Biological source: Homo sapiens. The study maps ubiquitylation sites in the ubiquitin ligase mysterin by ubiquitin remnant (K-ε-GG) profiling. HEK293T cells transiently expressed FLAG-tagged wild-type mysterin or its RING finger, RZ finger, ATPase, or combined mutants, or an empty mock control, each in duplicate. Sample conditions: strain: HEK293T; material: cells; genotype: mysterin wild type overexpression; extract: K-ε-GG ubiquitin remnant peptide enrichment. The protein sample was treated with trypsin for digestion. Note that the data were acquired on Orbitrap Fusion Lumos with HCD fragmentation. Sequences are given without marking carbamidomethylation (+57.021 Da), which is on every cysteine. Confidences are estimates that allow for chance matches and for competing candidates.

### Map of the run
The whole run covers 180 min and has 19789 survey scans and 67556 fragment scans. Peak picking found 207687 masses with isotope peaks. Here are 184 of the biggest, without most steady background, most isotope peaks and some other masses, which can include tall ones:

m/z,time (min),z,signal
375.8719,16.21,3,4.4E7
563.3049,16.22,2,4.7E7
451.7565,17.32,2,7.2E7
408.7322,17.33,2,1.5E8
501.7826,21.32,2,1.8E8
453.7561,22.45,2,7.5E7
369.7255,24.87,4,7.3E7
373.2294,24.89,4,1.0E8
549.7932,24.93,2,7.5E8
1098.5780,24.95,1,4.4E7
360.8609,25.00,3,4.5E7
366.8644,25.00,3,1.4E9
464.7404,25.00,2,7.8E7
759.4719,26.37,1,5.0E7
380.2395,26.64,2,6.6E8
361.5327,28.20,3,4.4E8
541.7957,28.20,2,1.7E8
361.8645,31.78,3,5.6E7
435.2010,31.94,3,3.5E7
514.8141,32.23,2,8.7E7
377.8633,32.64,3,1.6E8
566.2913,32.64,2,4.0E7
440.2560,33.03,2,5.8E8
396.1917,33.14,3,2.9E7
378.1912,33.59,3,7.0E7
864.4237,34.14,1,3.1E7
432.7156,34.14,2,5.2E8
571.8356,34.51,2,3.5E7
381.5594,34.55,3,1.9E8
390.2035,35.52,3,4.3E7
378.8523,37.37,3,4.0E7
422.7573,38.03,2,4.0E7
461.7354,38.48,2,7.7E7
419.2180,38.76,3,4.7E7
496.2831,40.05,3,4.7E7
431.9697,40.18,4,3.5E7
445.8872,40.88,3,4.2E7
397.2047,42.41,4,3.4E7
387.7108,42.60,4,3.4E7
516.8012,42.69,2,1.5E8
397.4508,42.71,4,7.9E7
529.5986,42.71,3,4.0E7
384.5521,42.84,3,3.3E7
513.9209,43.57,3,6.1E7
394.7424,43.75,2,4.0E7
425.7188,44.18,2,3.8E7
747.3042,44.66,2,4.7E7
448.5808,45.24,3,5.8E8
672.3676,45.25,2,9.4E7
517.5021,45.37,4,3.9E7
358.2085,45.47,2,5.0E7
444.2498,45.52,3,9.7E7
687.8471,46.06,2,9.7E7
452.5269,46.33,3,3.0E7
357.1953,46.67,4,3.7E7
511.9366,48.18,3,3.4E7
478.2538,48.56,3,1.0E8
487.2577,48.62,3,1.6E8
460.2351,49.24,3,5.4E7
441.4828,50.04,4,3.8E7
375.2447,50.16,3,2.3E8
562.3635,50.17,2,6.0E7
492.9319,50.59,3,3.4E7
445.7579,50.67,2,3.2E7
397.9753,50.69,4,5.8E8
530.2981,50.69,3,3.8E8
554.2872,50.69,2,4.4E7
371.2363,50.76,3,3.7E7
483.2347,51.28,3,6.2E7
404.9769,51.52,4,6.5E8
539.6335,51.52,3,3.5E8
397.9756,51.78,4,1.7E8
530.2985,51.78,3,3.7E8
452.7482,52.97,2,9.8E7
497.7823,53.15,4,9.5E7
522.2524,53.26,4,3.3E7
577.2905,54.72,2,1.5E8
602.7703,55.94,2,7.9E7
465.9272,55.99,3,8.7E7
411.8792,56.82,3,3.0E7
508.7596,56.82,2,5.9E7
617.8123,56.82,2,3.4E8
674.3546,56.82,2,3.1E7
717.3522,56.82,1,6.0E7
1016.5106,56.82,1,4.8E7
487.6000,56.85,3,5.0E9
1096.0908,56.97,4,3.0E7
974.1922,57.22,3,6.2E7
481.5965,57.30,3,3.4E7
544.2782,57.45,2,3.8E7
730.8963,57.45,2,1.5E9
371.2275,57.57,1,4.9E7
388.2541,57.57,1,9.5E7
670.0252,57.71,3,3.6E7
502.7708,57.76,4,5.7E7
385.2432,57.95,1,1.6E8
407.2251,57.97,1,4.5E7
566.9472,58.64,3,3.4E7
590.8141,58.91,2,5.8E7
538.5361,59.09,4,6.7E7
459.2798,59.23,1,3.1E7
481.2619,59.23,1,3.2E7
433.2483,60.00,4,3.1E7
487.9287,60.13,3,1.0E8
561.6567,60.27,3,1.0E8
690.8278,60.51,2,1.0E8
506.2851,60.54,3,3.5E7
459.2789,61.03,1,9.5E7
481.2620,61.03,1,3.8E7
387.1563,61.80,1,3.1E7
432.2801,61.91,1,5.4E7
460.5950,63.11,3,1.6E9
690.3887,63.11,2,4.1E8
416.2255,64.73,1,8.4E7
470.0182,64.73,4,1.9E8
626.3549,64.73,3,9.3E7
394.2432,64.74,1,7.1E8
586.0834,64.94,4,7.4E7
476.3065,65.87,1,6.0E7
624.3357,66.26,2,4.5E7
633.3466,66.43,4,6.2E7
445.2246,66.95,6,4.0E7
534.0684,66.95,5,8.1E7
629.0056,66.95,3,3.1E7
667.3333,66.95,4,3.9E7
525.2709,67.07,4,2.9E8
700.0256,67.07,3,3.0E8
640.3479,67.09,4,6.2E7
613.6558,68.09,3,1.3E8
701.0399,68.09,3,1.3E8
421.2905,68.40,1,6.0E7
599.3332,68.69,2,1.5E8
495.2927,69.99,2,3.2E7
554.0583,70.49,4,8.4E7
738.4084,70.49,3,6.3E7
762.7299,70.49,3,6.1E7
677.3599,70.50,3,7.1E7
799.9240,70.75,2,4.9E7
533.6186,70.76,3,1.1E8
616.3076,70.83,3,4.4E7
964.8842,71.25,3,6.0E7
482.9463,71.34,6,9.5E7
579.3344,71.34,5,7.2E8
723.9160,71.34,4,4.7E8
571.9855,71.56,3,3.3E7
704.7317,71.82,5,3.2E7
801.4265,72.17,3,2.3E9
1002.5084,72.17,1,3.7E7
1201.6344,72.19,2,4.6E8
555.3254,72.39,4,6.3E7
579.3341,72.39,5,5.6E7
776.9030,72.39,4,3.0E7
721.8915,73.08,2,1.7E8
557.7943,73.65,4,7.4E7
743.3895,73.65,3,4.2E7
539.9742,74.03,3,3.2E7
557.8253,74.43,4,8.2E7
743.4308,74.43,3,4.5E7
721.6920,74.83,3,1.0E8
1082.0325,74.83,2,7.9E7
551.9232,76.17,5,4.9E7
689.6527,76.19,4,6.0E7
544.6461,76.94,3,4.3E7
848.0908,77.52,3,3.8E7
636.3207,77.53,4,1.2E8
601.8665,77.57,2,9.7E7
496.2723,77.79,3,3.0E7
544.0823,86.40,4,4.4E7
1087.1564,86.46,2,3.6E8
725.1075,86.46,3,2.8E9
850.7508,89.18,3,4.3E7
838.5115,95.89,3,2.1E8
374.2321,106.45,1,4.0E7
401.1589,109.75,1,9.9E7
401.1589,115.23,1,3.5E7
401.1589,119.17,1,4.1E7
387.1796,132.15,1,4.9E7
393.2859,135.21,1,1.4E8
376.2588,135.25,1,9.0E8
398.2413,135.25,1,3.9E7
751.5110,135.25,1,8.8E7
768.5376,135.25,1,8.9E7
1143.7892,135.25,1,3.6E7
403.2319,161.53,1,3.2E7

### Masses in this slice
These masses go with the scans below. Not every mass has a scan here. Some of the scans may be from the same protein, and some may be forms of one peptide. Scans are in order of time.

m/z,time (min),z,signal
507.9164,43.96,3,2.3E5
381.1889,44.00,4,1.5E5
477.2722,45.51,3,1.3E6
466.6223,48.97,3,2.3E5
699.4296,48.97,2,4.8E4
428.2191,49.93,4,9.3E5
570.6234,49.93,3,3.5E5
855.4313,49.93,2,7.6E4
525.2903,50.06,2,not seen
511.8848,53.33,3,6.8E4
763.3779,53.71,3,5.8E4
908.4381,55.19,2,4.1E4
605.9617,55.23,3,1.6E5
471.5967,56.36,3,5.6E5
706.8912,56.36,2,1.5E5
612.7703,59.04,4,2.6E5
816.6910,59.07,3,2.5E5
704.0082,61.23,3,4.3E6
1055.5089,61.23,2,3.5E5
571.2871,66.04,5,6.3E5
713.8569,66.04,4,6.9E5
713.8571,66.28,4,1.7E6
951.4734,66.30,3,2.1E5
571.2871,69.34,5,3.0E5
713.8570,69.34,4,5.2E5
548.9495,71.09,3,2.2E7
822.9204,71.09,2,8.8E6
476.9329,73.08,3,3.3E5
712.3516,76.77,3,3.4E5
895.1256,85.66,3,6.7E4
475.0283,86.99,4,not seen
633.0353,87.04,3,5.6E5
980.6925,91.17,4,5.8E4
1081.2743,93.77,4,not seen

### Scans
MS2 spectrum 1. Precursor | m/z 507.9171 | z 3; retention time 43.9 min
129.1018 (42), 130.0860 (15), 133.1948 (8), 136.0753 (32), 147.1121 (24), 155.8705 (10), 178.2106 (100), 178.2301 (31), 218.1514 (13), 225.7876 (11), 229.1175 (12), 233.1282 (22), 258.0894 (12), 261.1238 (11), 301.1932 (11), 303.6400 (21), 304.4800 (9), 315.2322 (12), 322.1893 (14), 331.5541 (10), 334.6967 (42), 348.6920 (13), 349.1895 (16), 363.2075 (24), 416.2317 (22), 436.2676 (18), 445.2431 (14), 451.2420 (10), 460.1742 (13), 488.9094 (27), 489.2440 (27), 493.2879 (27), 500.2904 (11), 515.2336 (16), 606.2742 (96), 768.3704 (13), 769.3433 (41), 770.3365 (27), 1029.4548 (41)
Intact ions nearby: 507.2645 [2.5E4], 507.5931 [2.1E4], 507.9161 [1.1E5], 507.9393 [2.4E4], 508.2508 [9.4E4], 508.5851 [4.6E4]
Candidates, best first:
  LK[GG]HPYYPCMAK | 0.99
Protein: Ubiquitin carboxyl-terminal hydrolase 24 (USP24, Q9UPU5)
What each peak is: 147.1121: y(1)+, 218.1514: y(2)+, 349.1895: y(3)+, 606.2742: y(5)+, 303.6400: y(5)++, 769.3433: y(6)+, 1029.4548: y(8)+, 515.2336: y(8)++, 493.2879: b(3)+, 129.1018: y(1)-H2O+, 130.0860: y(1)-NH3+, 136.0753: imm Y

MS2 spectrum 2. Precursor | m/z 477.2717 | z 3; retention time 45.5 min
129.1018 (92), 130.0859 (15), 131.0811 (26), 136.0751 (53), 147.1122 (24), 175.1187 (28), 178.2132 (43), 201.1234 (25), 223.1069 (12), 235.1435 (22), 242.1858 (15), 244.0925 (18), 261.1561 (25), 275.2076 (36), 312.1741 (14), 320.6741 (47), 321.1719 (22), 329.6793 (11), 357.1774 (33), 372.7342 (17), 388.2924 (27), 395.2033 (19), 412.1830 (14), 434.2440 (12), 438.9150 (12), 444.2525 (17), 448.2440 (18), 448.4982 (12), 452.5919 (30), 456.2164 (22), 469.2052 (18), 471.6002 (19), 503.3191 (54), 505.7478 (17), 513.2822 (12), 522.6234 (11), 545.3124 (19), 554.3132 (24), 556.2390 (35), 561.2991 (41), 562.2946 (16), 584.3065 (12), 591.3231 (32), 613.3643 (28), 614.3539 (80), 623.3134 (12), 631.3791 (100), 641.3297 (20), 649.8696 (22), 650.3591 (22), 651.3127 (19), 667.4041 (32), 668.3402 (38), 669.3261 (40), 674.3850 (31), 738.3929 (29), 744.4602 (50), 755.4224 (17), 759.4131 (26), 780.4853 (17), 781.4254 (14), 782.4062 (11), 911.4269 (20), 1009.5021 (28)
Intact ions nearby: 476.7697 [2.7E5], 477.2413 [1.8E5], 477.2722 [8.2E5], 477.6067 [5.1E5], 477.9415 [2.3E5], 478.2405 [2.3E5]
Candidates, best first:
  QDK[GG]SIIQDLKK | 0.99
Protein: Ubiquitin carboxyl-terminal hydrolase 24 (USP24, Q9UPU5)
What each peak is: 147.1122: y(1)+, 275.2076: y(2)+, 388.2924: y(3)+, 503.3191: y(4)+, 631.3791: y(5)+, 744.4602: y(6)+, 372.7342: y(6)++, 244.0925: b(2)+, 129.1018: y(1)-H2O+, 130.0859: y(1)-NH3+, 613.3643: y(5)-H2O+, 614.3539: y(5)-NH3+, 469.2052: b(3)-NH3+, 556.2390: b(4)-NH3+, 668.3402: b(5)-H2O+, 669.3261: b(5)-NH3+, 781.4254: b(6)-H2O+, 782.4062: b(6)-NH3+, 471.6002: precursor-NH3+++, 357.1774: IQD internal

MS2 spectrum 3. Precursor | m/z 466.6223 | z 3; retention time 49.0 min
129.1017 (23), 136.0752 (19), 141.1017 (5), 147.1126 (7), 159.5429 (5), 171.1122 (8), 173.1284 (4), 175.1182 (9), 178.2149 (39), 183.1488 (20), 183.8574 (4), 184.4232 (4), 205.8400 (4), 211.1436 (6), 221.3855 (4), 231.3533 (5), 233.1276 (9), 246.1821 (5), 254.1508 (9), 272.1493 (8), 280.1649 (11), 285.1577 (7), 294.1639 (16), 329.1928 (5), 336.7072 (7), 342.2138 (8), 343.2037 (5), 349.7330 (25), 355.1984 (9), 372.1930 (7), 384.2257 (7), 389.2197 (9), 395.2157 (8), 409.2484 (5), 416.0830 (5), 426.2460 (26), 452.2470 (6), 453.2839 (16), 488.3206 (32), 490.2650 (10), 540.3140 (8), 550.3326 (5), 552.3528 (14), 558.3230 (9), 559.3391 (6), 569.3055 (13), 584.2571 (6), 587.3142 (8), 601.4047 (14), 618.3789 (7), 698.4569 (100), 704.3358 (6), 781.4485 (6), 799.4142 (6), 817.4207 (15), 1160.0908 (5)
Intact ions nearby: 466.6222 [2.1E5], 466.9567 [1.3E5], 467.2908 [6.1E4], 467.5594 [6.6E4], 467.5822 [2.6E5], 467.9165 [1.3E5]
Candidates, best first:
  YKPTPIPIK[GG]VK | 0.99
Protein: Desmoglein-2 (DSG2, Q14126)
What each peak is: 147.1126: y(1)+, 246.1821: y(2)+, 488.3206: y(3)+, 601.4047: y(4)+, 698.4569: y(5)+, 349.7330: y(5)++, 389.2197: b(3)+, 490.2650: b(4)+, 587.3142: b(5)+, 294.1639: b(5)++, 129.1017: y(1)-H2O+, 372.1930: b(3)-NH3+, 569.3055: b(5)-H2O+, 285.1577: b(5)-H2O++, 183.1488: PI-CO internal, 211.1436: PI internal, 342.2138: K[GG]V internal, 409.2484: PTPI internal, 453.2839: PIK[GG] internal, 552.3528: PIK[GG]V internal, 136.0752: imm Y

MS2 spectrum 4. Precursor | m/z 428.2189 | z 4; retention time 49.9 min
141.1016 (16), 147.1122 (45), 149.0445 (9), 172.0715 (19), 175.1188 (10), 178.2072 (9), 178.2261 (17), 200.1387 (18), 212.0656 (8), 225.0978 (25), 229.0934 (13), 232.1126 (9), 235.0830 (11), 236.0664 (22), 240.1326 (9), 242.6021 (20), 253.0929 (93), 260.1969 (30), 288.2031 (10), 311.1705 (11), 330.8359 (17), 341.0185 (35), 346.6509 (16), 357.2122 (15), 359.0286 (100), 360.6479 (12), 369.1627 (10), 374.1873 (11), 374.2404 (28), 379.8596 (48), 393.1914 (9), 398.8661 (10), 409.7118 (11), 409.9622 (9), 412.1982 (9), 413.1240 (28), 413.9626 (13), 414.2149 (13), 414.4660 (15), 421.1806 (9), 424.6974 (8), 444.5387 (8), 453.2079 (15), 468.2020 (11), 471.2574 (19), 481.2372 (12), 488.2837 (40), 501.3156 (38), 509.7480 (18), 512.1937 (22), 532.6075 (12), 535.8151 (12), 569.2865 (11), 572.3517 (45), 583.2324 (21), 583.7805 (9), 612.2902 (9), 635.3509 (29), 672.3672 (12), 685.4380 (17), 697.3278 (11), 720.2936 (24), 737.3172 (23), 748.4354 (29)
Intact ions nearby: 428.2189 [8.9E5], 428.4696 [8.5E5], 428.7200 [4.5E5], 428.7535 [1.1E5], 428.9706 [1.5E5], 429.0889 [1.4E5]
Candidates, best first:
  DHCVAHK[GG]LFNNLK | 0.99
Protein: Cytochrome b-c1 complex subunit 6-like, mitochondrial (UQCRHL, A0A096LP55) (or a close relative)
What each peak is: 147.1122: y(1)+, 260.1969: y(2)+, 374.2404: y(3)+, 488.2837: y(4)+, 635.3509: y(5)+, 748.4354: y(6)+, 253.0929: b(2)+, 413.1240: b(3)+, 512.1937: b(4)+, 583.2324: b(5)+, 720.2936: b(6)+, 360.6479: b(6)++, 357.2122: y(3)-NH3+, 471.2574: y(4)-NH3+, 235.0830: b(2)-H2O+, 225.0978: a(2)+, 468.2020: HCVA internal

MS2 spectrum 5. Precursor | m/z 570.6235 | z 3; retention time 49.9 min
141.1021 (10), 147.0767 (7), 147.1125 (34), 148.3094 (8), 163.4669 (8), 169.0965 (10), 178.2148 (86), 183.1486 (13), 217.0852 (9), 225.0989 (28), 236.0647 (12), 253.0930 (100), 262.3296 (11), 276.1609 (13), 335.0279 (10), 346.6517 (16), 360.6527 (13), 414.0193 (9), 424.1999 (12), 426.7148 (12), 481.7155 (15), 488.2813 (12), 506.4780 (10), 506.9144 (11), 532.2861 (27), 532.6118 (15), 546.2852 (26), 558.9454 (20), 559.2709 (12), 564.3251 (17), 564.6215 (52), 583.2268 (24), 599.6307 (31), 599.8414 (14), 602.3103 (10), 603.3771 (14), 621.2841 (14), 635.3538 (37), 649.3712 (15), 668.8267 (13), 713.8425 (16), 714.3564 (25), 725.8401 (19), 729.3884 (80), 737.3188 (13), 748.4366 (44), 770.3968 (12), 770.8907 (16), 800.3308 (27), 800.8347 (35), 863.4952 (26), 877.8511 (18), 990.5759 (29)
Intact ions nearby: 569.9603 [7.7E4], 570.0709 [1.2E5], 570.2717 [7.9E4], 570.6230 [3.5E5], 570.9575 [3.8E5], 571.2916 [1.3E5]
Same neutral mass as scan 4, in a different charge state and at about the same time. Shared peaks include scan 4's b(2)+, b(5)+, b(6)++, y(1)+, y(4)+, y(5)+ and y(6)+.
Candidates, best first:
  DHCVAHK[GG]LFNNLK | 0.99
Protein: Cytochrome b-c1 complex subunit 6-like, mitochondrial (UQCRHL, A0A096LP55) (or a close relative)
What each peak is: 147.1125: y(1)+, 488.2813: y(4)+, 635.3538: y(5)+, 748.4366: y(6)+, 990.5759: y(7)+, 564.3251: y(8)++, 599.8414: y(9)++, 649.3712: y(10)++, 729.3884: y(11)++, 253.0930: b(2)+, 583.2268: b(5)+, 360.6527: b(6)++, 481.7155: b(7)++, 668.8267: b(10)++, 725.8401: b(11)++, 225.0989: a(2)+, 564.6215: precursor-H2O+++

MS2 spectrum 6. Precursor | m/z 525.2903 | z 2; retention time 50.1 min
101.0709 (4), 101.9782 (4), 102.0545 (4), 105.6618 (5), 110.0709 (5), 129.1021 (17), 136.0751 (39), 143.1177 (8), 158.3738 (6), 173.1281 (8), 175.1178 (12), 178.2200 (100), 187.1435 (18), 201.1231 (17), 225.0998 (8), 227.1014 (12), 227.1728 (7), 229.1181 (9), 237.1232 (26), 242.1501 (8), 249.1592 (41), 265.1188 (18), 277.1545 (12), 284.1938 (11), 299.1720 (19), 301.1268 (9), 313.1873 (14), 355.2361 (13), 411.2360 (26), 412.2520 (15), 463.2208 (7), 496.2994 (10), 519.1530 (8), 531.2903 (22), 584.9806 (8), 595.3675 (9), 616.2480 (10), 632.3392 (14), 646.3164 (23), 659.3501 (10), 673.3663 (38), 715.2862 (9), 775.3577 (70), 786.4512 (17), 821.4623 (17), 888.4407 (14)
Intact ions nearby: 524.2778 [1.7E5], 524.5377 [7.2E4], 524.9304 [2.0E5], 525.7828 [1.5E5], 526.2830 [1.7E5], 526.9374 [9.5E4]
Candidates, best first: no reliable match

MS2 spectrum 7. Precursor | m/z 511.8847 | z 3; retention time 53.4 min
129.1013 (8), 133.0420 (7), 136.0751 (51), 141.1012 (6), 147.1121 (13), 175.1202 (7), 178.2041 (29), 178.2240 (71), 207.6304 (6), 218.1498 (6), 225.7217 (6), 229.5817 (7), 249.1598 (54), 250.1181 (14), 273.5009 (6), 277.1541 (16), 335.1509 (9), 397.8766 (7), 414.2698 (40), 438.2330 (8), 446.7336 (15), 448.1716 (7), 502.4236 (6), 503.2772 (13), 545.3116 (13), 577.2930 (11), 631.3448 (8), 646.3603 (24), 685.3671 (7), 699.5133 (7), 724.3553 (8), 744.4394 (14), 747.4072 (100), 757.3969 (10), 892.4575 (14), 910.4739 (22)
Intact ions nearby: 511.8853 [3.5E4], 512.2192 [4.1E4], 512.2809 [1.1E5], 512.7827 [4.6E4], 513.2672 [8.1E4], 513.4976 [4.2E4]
Candidates, best first:
  CNEVFCFK[GG]CR | 0.90
Protein: E3 ubiquitin-protein ligase ARIH2 (ARIH2, O95376)
What each peak is: 175.1202: y(1)+, 335.1509: y(2)+, 577.2930: y(3)+, 724.3553: y(4)+, 133.0420: a(1)+
Probably mixed in: LYTTMPVAK, charge 2, m/z 512.28; its peaks: 147.1121: y(1)+, 218.1498: y(2)+, 277.1541: b(2)+, 414.2698: y(4)+, 545.3116: y(5)+, 646.3603: y(6)+, 747.4072: y(7)+, 910.4739: y(8)+

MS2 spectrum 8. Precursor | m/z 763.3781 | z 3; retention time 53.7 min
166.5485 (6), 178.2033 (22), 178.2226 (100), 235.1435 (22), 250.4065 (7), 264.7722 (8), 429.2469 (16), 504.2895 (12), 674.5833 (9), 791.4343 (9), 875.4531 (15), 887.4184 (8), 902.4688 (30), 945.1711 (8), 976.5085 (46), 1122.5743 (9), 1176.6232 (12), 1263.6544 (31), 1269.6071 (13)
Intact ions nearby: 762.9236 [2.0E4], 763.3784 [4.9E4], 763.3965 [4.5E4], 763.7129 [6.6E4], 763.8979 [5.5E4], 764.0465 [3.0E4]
Candidates, best first:
  ATQFTGATGAIM[Oxidation]TTETTK[GG]TAR | 0.60
Protein: Desmoglein-2 (DSG2, Q14126), if the peptide is right
What each peak is: 791.4343: y(6)+, 1122.5743: y(9)+, 1269.6071: y(10)+, 902.4688: y(7)-H2O+

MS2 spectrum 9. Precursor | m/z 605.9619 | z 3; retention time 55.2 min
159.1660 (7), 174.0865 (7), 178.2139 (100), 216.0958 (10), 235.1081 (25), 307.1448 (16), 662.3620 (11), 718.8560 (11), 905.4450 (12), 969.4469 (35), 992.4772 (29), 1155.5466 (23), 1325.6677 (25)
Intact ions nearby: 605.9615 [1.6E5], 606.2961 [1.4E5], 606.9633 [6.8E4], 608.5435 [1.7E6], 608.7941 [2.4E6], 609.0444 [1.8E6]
Candidates, best first:
  NTFQGIYSDQK[GG]ICK | 0.99
Protein: Ubiquitin carboxyl-terminal hydrolase 24 (USP24, Q9UPU5)
What each peak is: 307.1448: y(2)+, 662.3620: y(4)+, 905.4450: y(6)+, 992.4772: y(7)+, 1155.5466: y(8)+, 1325.6677: y(10)+, 216.0958: b(2)+, 718.8560: y(11)-NH3++

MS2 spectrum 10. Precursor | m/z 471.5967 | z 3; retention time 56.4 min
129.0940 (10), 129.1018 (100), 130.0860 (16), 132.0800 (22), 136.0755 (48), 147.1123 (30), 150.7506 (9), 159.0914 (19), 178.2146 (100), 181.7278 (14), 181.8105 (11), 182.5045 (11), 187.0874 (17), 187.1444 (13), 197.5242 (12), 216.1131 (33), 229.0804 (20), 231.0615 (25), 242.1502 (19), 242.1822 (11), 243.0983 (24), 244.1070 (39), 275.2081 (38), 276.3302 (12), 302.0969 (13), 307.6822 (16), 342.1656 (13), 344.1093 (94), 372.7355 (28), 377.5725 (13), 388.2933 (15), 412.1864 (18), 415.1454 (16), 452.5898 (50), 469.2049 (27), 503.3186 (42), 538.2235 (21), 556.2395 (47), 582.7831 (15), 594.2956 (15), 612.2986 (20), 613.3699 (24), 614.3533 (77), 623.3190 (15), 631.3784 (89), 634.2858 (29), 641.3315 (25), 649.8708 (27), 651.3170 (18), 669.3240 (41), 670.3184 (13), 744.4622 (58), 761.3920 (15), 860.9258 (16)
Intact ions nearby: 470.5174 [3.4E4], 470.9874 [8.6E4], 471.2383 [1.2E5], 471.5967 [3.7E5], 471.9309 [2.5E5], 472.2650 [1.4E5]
Compared with scan 2, the neutral mass is about 17.03 Da lighter. Shared peaks include that scan's y(1)+, y(2)+, y(3)+, y(4)+, y(5)+, y(6)+ and y(6)++.
Candidates, best first:
  [Gln->pyro-Glu]-QDK[GG]SIIQDLKK | 0.99
Protein: Ubiquitin carboxyl-terminal hydrolase 24 (USP24, Q9UPU5)
What each peak is: 147.1123: y(1)+, 275.2081: y(2)+, 388.2933: y(3)+, 503.3186: y(4)+, 631.3784: y(5)+, 744.4622: y(6)+, 372.7355: y(6)++, 469.2049: b(3)+, 556.2395: b(4)+, 669.3240: b(5)+, 129.1018: y(1)-H2O+, 130.0860: y(1)-NH3+, 613.3699: y(5)-H2O+, 614.3533: y(5)-NH3+, 307.6822: y(5)-NH3++, 538.2235: b(4)-H2O+, 651.3170: b(5)-H2O+

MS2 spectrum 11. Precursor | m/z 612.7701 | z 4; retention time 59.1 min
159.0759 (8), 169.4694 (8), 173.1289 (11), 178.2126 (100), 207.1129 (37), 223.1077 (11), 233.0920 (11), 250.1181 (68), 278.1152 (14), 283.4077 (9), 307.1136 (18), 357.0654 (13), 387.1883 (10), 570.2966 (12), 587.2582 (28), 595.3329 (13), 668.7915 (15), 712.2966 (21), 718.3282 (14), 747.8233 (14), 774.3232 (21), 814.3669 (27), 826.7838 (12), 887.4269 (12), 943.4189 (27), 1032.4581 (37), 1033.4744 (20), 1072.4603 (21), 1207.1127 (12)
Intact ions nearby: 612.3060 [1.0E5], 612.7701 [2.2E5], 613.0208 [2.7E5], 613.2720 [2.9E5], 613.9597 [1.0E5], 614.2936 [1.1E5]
Candidates, best first:
  NYFTDK[GG]AASYTEEDENHTAK | 0.90
Protein: Desmoglein-2 (DSG2, Q14126)
What each peak is: 570.2966: y(5)+, 814.3669: y(7)+, 943.4189: y(8)+, 1072.4603: y(9)+, 587.2582: y(10)++, 668.7915: y(11)++, 712.2966: y(12)++, 747.8233: y(13)++, 278.1152: b(2)+, 250.1181: a(2)+, 159.0759: AS internal

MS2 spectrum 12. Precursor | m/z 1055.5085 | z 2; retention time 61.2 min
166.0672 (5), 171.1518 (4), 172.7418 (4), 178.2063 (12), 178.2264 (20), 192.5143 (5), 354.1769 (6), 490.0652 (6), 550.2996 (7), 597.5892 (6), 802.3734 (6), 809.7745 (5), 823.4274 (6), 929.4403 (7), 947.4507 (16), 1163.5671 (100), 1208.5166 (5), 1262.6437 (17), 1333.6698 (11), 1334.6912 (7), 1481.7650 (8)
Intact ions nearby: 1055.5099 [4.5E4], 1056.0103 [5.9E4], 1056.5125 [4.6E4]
Candidates, best first:
  EK[GG]EEFAVPENSSVQQFK | 0.90
Protein: Ubiquilin-1 (UBQLN1, Q9UMX0) (or a close relative)
What each peak is: 550.2996: y(4)+, 823.4274: y(7)+, 1163.5671: y(10)+, 1262.6437: y(11)+, 1333.6698: y(12)+, 947.4507: b(7)+, 354.1769: b(2)-H2O+, 929.4403: b(7)-H2O+

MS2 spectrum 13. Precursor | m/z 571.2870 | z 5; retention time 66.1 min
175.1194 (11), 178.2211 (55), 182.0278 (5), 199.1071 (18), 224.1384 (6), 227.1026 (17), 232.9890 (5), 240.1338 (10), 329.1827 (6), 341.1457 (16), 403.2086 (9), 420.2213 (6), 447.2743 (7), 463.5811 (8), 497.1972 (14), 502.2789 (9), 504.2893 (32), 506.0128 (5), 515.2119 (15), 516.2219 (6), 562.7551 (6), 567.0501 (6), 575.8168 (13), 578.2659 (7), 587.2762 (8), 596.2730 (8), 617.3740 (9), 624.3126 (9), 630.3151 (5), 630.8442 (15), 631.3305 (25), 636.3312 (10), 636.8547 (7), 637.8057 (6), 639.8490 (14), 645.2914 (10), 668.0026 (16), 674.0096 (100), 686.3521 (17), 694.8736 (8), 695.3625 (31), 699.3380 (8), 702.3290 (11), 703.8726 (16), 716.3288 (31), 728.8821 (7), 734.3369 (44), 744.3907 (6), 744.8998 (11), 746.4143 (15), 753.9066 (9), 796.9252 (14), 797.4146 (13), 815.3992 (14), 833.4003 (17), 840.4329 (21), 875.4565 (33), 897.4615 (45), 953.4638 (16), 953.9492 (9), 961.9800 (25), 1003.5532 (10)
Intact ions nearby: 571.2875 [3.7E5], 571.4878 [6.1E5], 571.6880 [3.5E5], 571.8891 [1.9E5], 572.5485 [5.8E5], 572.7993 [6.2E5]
Candidates, best first:
  EKEEFAVPENSSVQQFKEEISK[GG]R | 0.99
Protein: Ubiquilin-1 (UBQLN1, Q9UMX0)
What each peak is: 175.1194: y(1)+, 504.2893: y(3)+, 617.3740: y(4)+, 746.4143: y(5)+, 875.4565: y(6)+, 1003.5532: y(7)+, 502.2789: y(7)++, 575.8168: y(8)++, 639.8490: y(9)++, 703.8726: y(10)++, 796.9252: y(12)++, 840.4329: y(13)++, 897.4615: y(14)++, 961.9800: y(15)++, 674.0096: y(16)+++, 734.3369: b(6)+, 833.4003: b(7)+, 587.2762: b(10)++, 630.8442: y(9)-H2O++, 631.3305: y(9)-NH3++, 694.8736: y(10)-H2O++, 695.3625: y(10)-NH3++, 744.8998: y(11)-NH3++, 953.4638: y(15)-NH3++, 240.1338: b(2)-H2O+, 645.2914: b(5)-H2O+, 716.3288: b(6)-H2O+, 815.3992: b(7)-H2O+, 578.2659: b(10)-H2O++, 199.1071: PE-CO internal, 227.1026: PE internal, 341.1457: PEN internal, 515.2119: PENSS internal

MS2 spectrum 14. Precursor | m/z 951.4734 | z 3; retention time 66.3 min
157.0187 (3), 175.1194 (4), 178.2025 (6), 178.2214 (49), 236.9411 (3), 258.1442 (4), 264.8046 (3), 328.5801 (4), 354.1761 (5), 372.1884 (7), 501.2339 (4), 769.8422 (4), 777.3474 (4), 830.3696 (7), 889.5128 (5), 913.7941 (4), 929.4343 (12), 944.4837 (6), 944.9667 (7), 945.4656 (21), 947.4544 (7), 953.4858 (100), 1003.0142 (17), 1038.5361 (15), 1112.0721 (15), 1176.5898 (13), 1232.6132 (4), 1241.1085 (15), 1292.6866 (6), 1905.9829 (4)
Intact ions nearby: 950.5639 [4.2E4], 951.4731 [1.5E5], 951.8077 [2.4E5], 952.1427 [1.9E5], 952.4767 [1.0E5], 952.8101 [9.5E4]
Relative to scan 12, this peptide measures about 742.40 Da heavier. Recurring here: scan 12's b(7)+. Shifted by that mass: scan 12's y(4)+ to 1292.6866 (y(10)+ here), y(10)+ to 1905.9829 (y(16)+ here).
Candidates, best first:
  EK[GG]EEFAVPENSSVQQFKEEISKR | 0.90
Protein: Ubiquilin-1 (UBQLN1, Q9UMX0)
What each peak is: 175.1194: y(1)+, 889.5128: y(7)+, 1292.6866: y(10)+, 1905.9829: y(16)+, 953.4858: y(16)++, 1003.0142: y(17)++, 1038.5361: y(18)++, 1112.0721: y(19)++, 1176.5898: y(20)++, 1241.1085: y(21)++, 372.1884: b(2)+, 501.2339: b(3)+, 777.3474: b(5)+, 947.4544: b(7)+, 944.4837: y(16)-H2O++, 944.9667: y(16)-NH3++, 1232.6132: y(21)-NH3++, 354.1761: b(2)-H2O+, 830.3696: b(6)-H2O+, 929.4343: b(7)-H2O+, 945.4656: precursor-H2O+++, 258.1442: KE internal

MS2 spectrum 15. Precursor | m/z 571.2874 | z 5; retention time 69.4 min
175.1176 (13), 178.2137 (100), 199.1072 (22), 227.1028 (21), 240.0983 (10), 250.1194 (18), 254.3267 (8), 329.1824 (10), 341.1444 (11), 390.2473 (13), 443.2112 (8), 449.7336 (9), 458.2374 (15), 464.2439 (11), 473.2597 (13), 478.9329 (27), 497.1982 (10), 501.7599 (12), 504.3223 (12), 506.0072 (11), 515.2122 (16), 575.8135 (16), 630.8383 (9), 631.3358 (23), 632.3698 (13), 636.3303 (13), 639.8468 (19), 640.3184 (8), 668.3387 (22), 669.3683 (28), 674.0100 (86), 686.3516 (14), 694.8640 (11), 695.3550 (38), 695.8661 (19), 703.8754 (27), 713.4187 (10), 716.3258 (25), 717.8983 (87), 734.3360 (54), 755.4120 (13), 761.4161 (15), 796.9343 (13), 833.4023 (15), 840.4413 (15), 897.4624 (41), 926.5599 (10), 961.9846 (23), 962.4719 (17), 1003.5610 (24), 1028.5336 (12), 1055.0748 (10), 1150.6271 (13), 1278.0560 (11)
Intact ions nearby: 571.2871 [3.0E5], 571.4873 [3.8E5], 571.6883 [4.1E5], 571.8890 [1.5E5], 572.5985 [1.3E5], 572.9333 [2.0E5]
The same precursor as scan 13, but 3 min later. A modification may sit on another residue here, which would move the fragments between the two sites. Recurring here: that scan's y(8)++, y(9)++, y(10)++, y(12)++, y(13)++, y(14)++, y(15)++ and y(16)+++.
Candidates, best first:
  EKEEFAVPENSSVQQFK[GG]EEISKR | 0.99
Protein: Ubiquilin-1 (UBQLN1, Q9UMX0)
What each peak is: 175.1176: y(1)+, 390.2473: y(3)+, 632.3698: y(5)+, 761.4161: y(6)+, 1003.5610: y(7)+, 1150.6271: y(8)+, 575.8135: y(8)++, 639.8468: y(9)++, 703.8754: y(10)++, 796.9343: y(12)++, 840.4413: y(13)++, 897.4624: y(14)++, 961.9846: y(15)++, 674.0100: y(16)+++, 734.3360: b(6)+, 833.4023: b(7)+, 630.8383: y(9)-H2O++, 631.3358: y(9)-NH3++, 694.8640: y(10)-H2O++, 695.3550: y(10)-NH3++, 716.3258: b(6)-H2O+, 199.1072: PE-CO internal, 227.1028: PE internal, 341.1444: PEN internal, 515.2122: PENSS internal

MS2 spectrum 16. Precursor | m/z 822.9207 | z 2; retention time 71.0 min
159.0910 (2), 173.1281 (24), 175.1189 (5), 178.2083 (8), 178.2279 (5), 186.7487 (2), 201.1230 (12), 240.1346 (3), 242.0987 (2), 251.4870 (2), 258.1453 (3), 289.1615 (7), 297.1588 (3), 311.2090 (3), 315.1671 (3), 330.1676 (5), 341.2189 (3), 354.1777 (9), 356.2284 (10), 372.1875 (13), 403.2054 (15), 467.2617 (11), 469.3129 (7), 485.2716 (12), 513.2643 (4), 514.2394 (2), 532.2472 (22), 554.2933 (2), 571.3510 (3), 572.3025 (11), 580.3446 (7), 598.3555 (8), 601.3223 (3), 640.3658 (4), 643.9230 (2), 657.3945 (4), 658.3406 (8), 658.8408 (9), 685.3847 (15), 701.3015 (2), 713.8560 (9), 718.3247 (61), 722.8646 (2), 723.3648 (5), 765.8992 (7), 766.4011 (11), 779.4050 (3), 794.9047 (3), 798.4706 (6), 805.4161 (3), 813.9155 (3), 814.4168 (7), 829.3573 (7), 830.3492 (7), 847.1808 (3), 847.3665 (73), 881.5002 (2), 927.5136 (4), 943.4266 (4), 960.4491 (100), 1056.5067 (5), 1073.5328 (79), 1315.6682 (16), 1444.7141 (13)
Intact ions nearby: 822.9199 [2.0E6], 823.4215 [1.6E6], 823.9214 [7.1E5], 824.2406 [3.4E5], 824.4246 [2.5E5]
Candidates, best first:
  SIEK[GG]LLEWENNR | 0.99
Protein: Cysteine-rich hydrophobic domain-containing protein 2 (CHIC2, Q9UKJ5)
What each peak is: 175.1189: y(1)+, 289.1615: y(2)+, 403.2054: y(3)+, 532.2472: y(4)+, 718.3247: y(5)+, 847.3665: y(6)+, 960.4491: y(7)+, 1073.5328: y(8)+, 1315.6682: y(9)+, 658.3406: y(9)++, 1444.7141: y(10)+, 722.8646: y(10)++, 779.4050: y(11)++, 201.1230: b(2)+, 330.1676: b(3)+, 572.3025: b(4)+, 685.3847: b(5)+, 798.4706: b(6)+, 927.5136: b(7)+, 514.2394: y(4)-H2O+, 701.3015: y(5)-NH3+, 829.3573: y(6)-H2O+, 830.3492: y(6)-NH3+, 943.4266: y(7)-NH3+, 1056.5067: y(8)-NH3+, 713.8560: y(10)-H2O++, 554.2933: b(4)-H2O+, 173.1281: a(2)+, 657.3945: a(5)+, 813.9155: precursor-H2O++, 354.1777: EK[GG]-H2O internal, 356.2284: K[GG]L internal, 372.1875: EK[GG] internal, 467.2617: IEK[GG]-H2O internal, 469.3129: K[GG]LL internal, 485.2716: IEK[GG] internal, 598.3555: IEK[GG]L internal, 159.0910: imm W, 658.8408: y(9)++ M+1

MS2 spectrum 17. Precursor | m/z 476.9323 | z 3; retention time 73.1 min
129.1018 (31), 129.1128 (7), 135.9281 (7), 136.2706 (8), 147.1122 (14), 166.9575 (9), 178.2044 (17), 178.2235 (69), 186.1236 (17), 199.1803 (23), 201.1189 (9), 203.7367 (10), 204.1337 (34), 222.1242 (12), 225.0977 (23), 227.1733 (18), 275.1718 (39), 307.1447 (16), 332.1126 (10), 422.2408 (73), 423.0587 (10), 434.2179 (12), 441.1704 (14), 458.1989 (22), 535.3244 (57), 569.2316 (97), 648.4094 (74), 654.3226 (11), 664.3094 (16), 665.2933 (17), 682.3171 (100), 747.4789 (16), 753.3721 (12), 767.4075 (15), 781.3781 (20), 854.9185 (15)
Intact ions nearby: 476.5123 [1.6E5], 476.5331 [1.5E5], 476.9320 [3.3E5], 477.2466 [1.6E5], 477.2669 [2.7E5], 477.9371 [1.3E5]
Candidates, best first:
  SHTDQLVLIFAGK | 0.99
Protein: Ubiquilin-1 (UBQLN1, Q9UMX0)
What each peak is: 147.1122: y(1)+, 204.1337: y(2)+, 275.1718: y(3)+, 422.2408: y(4)+, 535.3244: y(5)+, 648.4094: y(6)+, 747.4789: y(7)+, 225.0977: b(2)+, 441.1704: b(4)+, 569.2316: b(5)+, 682.3171: b(6)+, 781.3781: b(7)+, 129.1018: y(1)-H2O+, 186.1236: y(2)-H2O+, 664.3094: b(6)-H2O+, 665.2933: b(6)-NH3+, 654.3226: a(6)+, 199.1803: LI-CO internal, 227.1733: LI internal

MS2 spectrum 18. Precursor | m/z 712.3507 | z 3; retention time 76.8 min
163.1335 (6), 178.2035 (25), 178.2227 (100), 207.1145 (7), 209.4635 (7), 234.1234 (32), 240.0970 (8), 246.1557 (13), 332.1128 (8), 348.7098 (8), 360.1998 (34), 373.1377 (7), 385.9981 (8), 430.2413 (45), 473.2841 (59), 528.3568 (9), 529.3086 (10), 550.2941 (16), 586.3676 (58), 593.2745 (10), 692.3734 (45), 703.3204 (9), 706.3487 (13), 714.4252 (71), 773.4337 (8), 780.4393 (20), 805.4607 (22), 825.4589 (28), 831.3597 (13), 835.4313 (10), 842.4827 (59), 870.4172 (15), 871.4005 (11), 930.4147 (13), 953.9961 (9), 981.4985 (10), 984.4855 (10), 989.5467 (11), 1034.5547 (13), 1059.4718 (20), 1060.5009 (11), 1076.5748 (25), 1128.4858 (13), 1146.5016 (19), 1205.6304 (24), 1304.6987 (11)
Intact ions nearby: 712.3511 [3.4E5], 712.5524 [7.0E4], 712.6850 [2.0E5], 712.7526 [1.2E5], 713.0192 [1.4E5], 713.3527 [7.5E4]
Candidates, best first:
  AADDSK[GG]EVESFQQLLNAR | 0.99
Protein: Vacuolar protein sorting-associated protein 52 homolog (VPS52, Q8N1B4)
What each peak is: 246.1557: y(2)+, 360.1998: y(3)+, 473.2841: y(4)+, 586.3676: y(5)+, 714.4252: y(6)+, 842.4827: y(7)+, 989.5467: y(8)+, 1076.5748: y(9)+, 1205.6304: y(10)+, 1304.6987: y(11)+, 373.1377: b(4)+, 831.3597: b(7)+, 930.4147: b(8)+, 1059.4718: b(9)+, 1146.5016: b(10)+, 825.4589: y(7)-NH3+, 240.0970: b(3)-H2O+, 1128.4858: b(10)-H2O+, 706.3487: precursor-H2O+++

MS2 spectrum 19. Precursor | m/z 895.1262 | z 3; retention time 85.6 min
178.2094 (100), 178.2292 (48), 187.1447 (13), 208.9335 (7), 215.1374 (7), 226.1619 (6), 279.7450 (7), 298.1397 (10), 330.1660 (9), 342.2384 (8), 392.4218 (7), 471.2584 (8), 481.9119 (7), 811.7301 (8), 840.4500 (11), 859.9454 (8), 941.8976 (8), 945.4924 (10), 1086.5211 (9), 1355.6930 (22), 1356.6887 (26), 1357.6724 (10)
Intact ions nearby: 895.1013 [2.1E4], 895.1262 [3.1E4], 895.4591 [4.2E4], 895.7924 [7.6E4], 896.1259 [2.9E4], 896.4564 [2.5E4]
Candidates, best first:
  TLDLSNNQLSEIPAELADCPK[GG]LK | 0.55
  TLDLSNNQLSEIPAELADCPKLK[GG] | 0.05
Protein: Leucine-rich repeat-containing protein 47 (LRRC47, Q8N1G4), if the peptide is right
What each peak is for the first candidate: 945.4924: y(7)+, 1355.6930: y(11)+, 215.1374: b(2)+, 330.1660: b(3)+, 1086.5211: b(10)+, 187.1447: a(2)+, 298.1397: PAE internal, 1356.6887: y(11)+ M+1

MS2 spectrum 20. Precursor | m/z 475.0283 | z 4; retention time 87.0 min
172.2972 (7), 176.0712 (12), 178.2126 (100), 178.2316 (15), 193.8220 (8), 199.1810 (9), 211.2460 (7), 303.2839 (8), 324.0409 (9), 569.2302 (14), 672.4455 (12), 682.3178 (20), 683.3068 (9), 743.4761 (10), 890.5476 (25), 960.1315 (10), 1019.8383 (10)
Compared with scan 17, this peptide measures about 468.31 Da heavier. Shared peaks include that scan's b(5)+ and b(6)+. Shifted by that mass: scan 17's y(2)+ to 672.4455 (y(5)+ here), y(3)+ to 743.4761 (y(6)+ here), y(4)+ to 890.5476 (y(7)+ here).
Candidates, best first:
  SHTDQLVLIFAGK[GG]ILK | 0.85
Protein: Ubiquilin-1 (UBQLN1, Q9UMX0)
What each peak is: 672.4455: y(5)+, 743.4761: y(6)+, 890.5476: y(7)+, 569.2302: b(5)+, 682.3178: b(6)+

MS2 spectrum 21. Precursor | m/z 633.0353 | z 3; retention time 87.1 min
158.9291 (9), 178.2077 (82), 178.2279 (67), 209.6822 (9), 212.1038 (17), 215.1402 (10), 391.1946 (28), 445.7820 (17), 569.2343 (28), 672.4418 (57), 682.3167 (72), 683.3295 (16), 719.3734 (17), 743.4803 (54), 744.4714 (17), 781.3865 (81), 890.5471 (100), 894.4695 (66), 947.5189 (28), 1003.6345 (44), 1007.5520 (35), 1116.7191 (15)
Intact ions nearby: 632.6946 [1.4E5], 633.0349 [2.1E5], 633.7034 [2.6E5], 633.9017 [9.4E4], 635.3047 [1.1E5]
The same neutral mass as scan 20, at another charge and at about the same time. Shared peaks include scan 20's b(5)+, b(6)+, y(5)+, y(6)+ and y(7)+.
Candidates, best first:
  SHTDQLVLIFAGK[GG]ILK | 0.85
Protein: Ubiquilin-1 (UBQLN1, Q9UMX0)
What each peak is: 672.4418: y(5)+, 743.4803: y(6)+, 890.5471: y(7)+, 445.7820: y(7)++, 1003.6345: y(8)+, 1116.7191: y(9)+, 569.2343: b(5)+, 682.3167: b(6)+, 781.3865: b(7)+, 391.1946: b(7)++, 894.4695: b(8)+, 1007.5520: b(9)+

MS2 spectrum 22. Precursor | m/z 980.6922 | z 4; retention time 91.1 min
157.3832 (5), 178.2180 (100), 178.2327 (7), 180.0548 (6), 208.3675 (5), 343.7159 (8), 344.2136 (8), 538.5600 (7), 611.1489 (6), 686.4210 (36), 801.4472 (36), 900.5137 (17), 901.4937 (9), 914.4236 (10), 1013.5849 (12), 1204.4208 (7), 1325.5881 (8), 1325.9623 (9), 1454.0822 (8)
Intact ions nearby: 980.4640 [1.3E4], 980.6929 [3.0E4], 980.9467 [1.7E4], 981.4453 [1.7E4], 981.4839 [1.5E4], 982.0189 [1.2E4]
Candidates, best first:
  GLEDEQK[GG]MLTESGDPEEEEEEEEELVDPLTTVR picked at isotope +1 | 0.60
Protein: Cytochrome b-c1 complex subunit 6-like, mitochondrial (UQCRHL, A0A096LP55) (or a close relative), if the peptide is right
What each peak is: 686.4210: y(6)+, 343.7159: y(6)++, 801.4472: y(7)+, 900.5137: y(8)+, 914.4236: b(7)+

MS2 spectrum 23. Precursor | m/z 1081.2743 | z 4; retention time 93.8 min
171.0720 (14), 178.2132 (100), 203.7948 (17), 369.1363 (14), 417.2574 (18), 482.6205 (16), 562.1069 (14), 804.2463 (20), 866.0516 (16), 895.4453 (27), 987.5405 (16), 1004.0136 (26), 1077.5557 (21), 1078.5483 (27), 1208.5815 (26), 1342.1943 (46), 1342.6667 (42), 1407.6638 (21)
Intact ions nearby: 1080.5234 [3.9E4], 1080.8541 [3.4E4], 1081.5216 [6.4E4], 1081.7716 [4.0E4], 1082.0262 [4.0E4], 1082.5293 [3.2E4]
Candidates, best first:
  LQSGQFGDVGFNPYEPAVDFFSGDVMIHPVTNRPADK[GG]R | 0.60
Protein: Ribosome biogenesis protein BOP1 (BOP1, Q14137), if the peptide is right
What each peak is: 417.2574: y(2)+, 1004.0136: y(17)++, 1077.5557: y(18)++, 1208.5815: y(20)++, 1342.1943: y(23)++

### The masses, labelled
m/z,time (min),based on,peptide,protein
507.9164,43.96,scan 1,LK[GG]HPYYPCMAK,USP24
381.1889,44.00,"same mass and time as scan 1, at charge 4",LK[GG]HPYYPCMAK,USP24
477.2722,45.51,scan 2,QDK[GG]SIIQDLKK,USP24
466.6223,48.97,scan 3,YKPTPIPIK[GG]VK,DSG2
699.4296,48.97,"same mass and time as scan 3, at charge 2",YKPTPIPIK[GG]VK,DSG2
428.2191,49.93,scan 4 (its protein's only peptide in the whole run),DHCVAHK[GG]LFNNLK,UQCRHL (or a close relative) (rests on one peptide)
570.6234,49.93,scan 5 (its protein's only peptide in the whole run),DHCVAHK[GG]LFNNLK,UQCRHL (or a close relative) (rests on one peptide)
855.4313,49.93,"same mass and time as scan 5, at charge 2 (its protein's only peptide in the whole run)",DHCVAHK[GG]LFNNLK,UQCRHL (or a close relative) (rests on one peptide)
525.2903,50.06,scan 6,no label,-
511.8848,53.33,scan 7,CNEVFCFK[GG]CR,ARIH2
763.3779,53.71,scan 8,ATQFTGATGAIM[Oxidation]TTETTK[GG]TAR (uncertain),"DSG2, if the peptide is right"
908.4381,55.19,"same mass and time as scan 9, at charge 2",NTFQGIYSDQK[GG]ICK,USP24
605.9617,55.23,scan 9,NTFQGIYSDQK[GG]ICK,USP24
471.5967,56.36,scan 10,[Gln->pyro-Glu]-QDK[GG]SIIQDLKK,USP24
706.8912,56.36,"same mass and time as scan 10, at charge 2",[Gln->pyro-Glu]-QDK[GG]SIIQDLKK,USP24
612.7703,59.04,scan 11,NYFTDK[GG]AASYTEEDENHTAK,DSG2
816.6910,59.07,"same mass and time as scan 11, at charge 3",NYFTDK[GG]AASYTEEDENHTAK,DSG2
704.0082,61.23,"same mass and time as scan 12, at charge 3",EK[GG]EEFAVPENSSVQQFK,UBQLN1 (or a close relative)
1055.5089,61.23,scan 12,EK[GG]EEFAVPENSSVQQFK,UBQLN1 (or a close relative)
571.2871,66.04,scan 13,EKEEFAVPENSSVQQFKEEISK[GG]R,UBQLN1
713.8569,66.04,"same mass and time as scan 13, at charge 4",EKEEFAVPENSSVQQFKEEISK[GG]R,UBQLN1
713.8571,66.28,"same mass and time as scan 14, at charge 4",EK[GG]EEFAVPENSSVQQFKEEISKR,UBQLN1
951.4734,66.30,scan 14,EK[GG]EEFAVPENSSVQQFKEEISKR,UBQLN1
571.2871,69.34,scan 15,EKEEFAVPENSSVQQFK[GG]EEISKR,UBQLN1
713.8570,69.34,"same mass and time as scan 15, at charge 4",EKEEFAVPENSSVQQFK[GG]EEISKR,UBQLN1
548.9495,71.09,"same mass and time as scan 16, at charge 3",SIEK[GG]LLEWENNR,CHIC2
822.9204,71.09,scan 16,SIEK[GG]LLEWENNR,CHIC2
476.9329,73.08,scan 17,SHTDQLVLIFAGK,UBQLN1
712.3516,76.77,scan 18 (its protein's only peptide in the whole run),AADDSK[GG]EVESFQQLLNAR,VPS52 (rests on one peptide)
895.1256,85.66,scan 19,TLDLSNNQLSEIPAELADCPK[GG]LK (uncertain),"LRRC47, if the peptide is right"
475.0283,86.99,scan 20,SHTDQLVLIFAGK[GG]ILK,UBQLN1
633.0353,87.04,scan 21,SHTDQLVLIFAGK[GG]ILK,UBQLN1
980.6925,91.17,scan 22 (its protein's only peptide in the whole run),GLEDEQK[GG]MLTESGDPEEEEEEEEELVDPLTTVR picked at isotope +1 (uncertain),"UQCRHL (or a close relative), if the peptide is right (rests on one peptide)"
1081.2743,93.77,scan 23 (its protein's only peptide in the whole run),LQSGQFGDVGFNPYEPAVDFFSGDVMIHPVTNRPADK[GG]R (uncertain),"BOP1, if the peptide is right (rests on one peptide)"

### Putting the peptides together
- Scans 1, 2, 9 and 10: 3 peptides of Ubiquitin carboxyl-terminal hydrolase 24 (USP24, Q9UPU5). These scans cover residues 654-664, 1800-1813 and 2153-2163 of its 2620 residues.
- Scans 3 and 11: 2 peptides of Desmoglein-2 (DSG2, Q14126). These scans cover residues 368-378 and 774-793 of its 1118 residues. Scan 8 may belong here too.
- Scans 12, 13, 14, 15, 17, 20 and 21: 4 peptides of Ubiquilin-1 (UBQLN1, Q9UMX0). These scans cover residues 46-68 and 71-86 of its 589 residues. 1 of the peptides could also come from a close relative.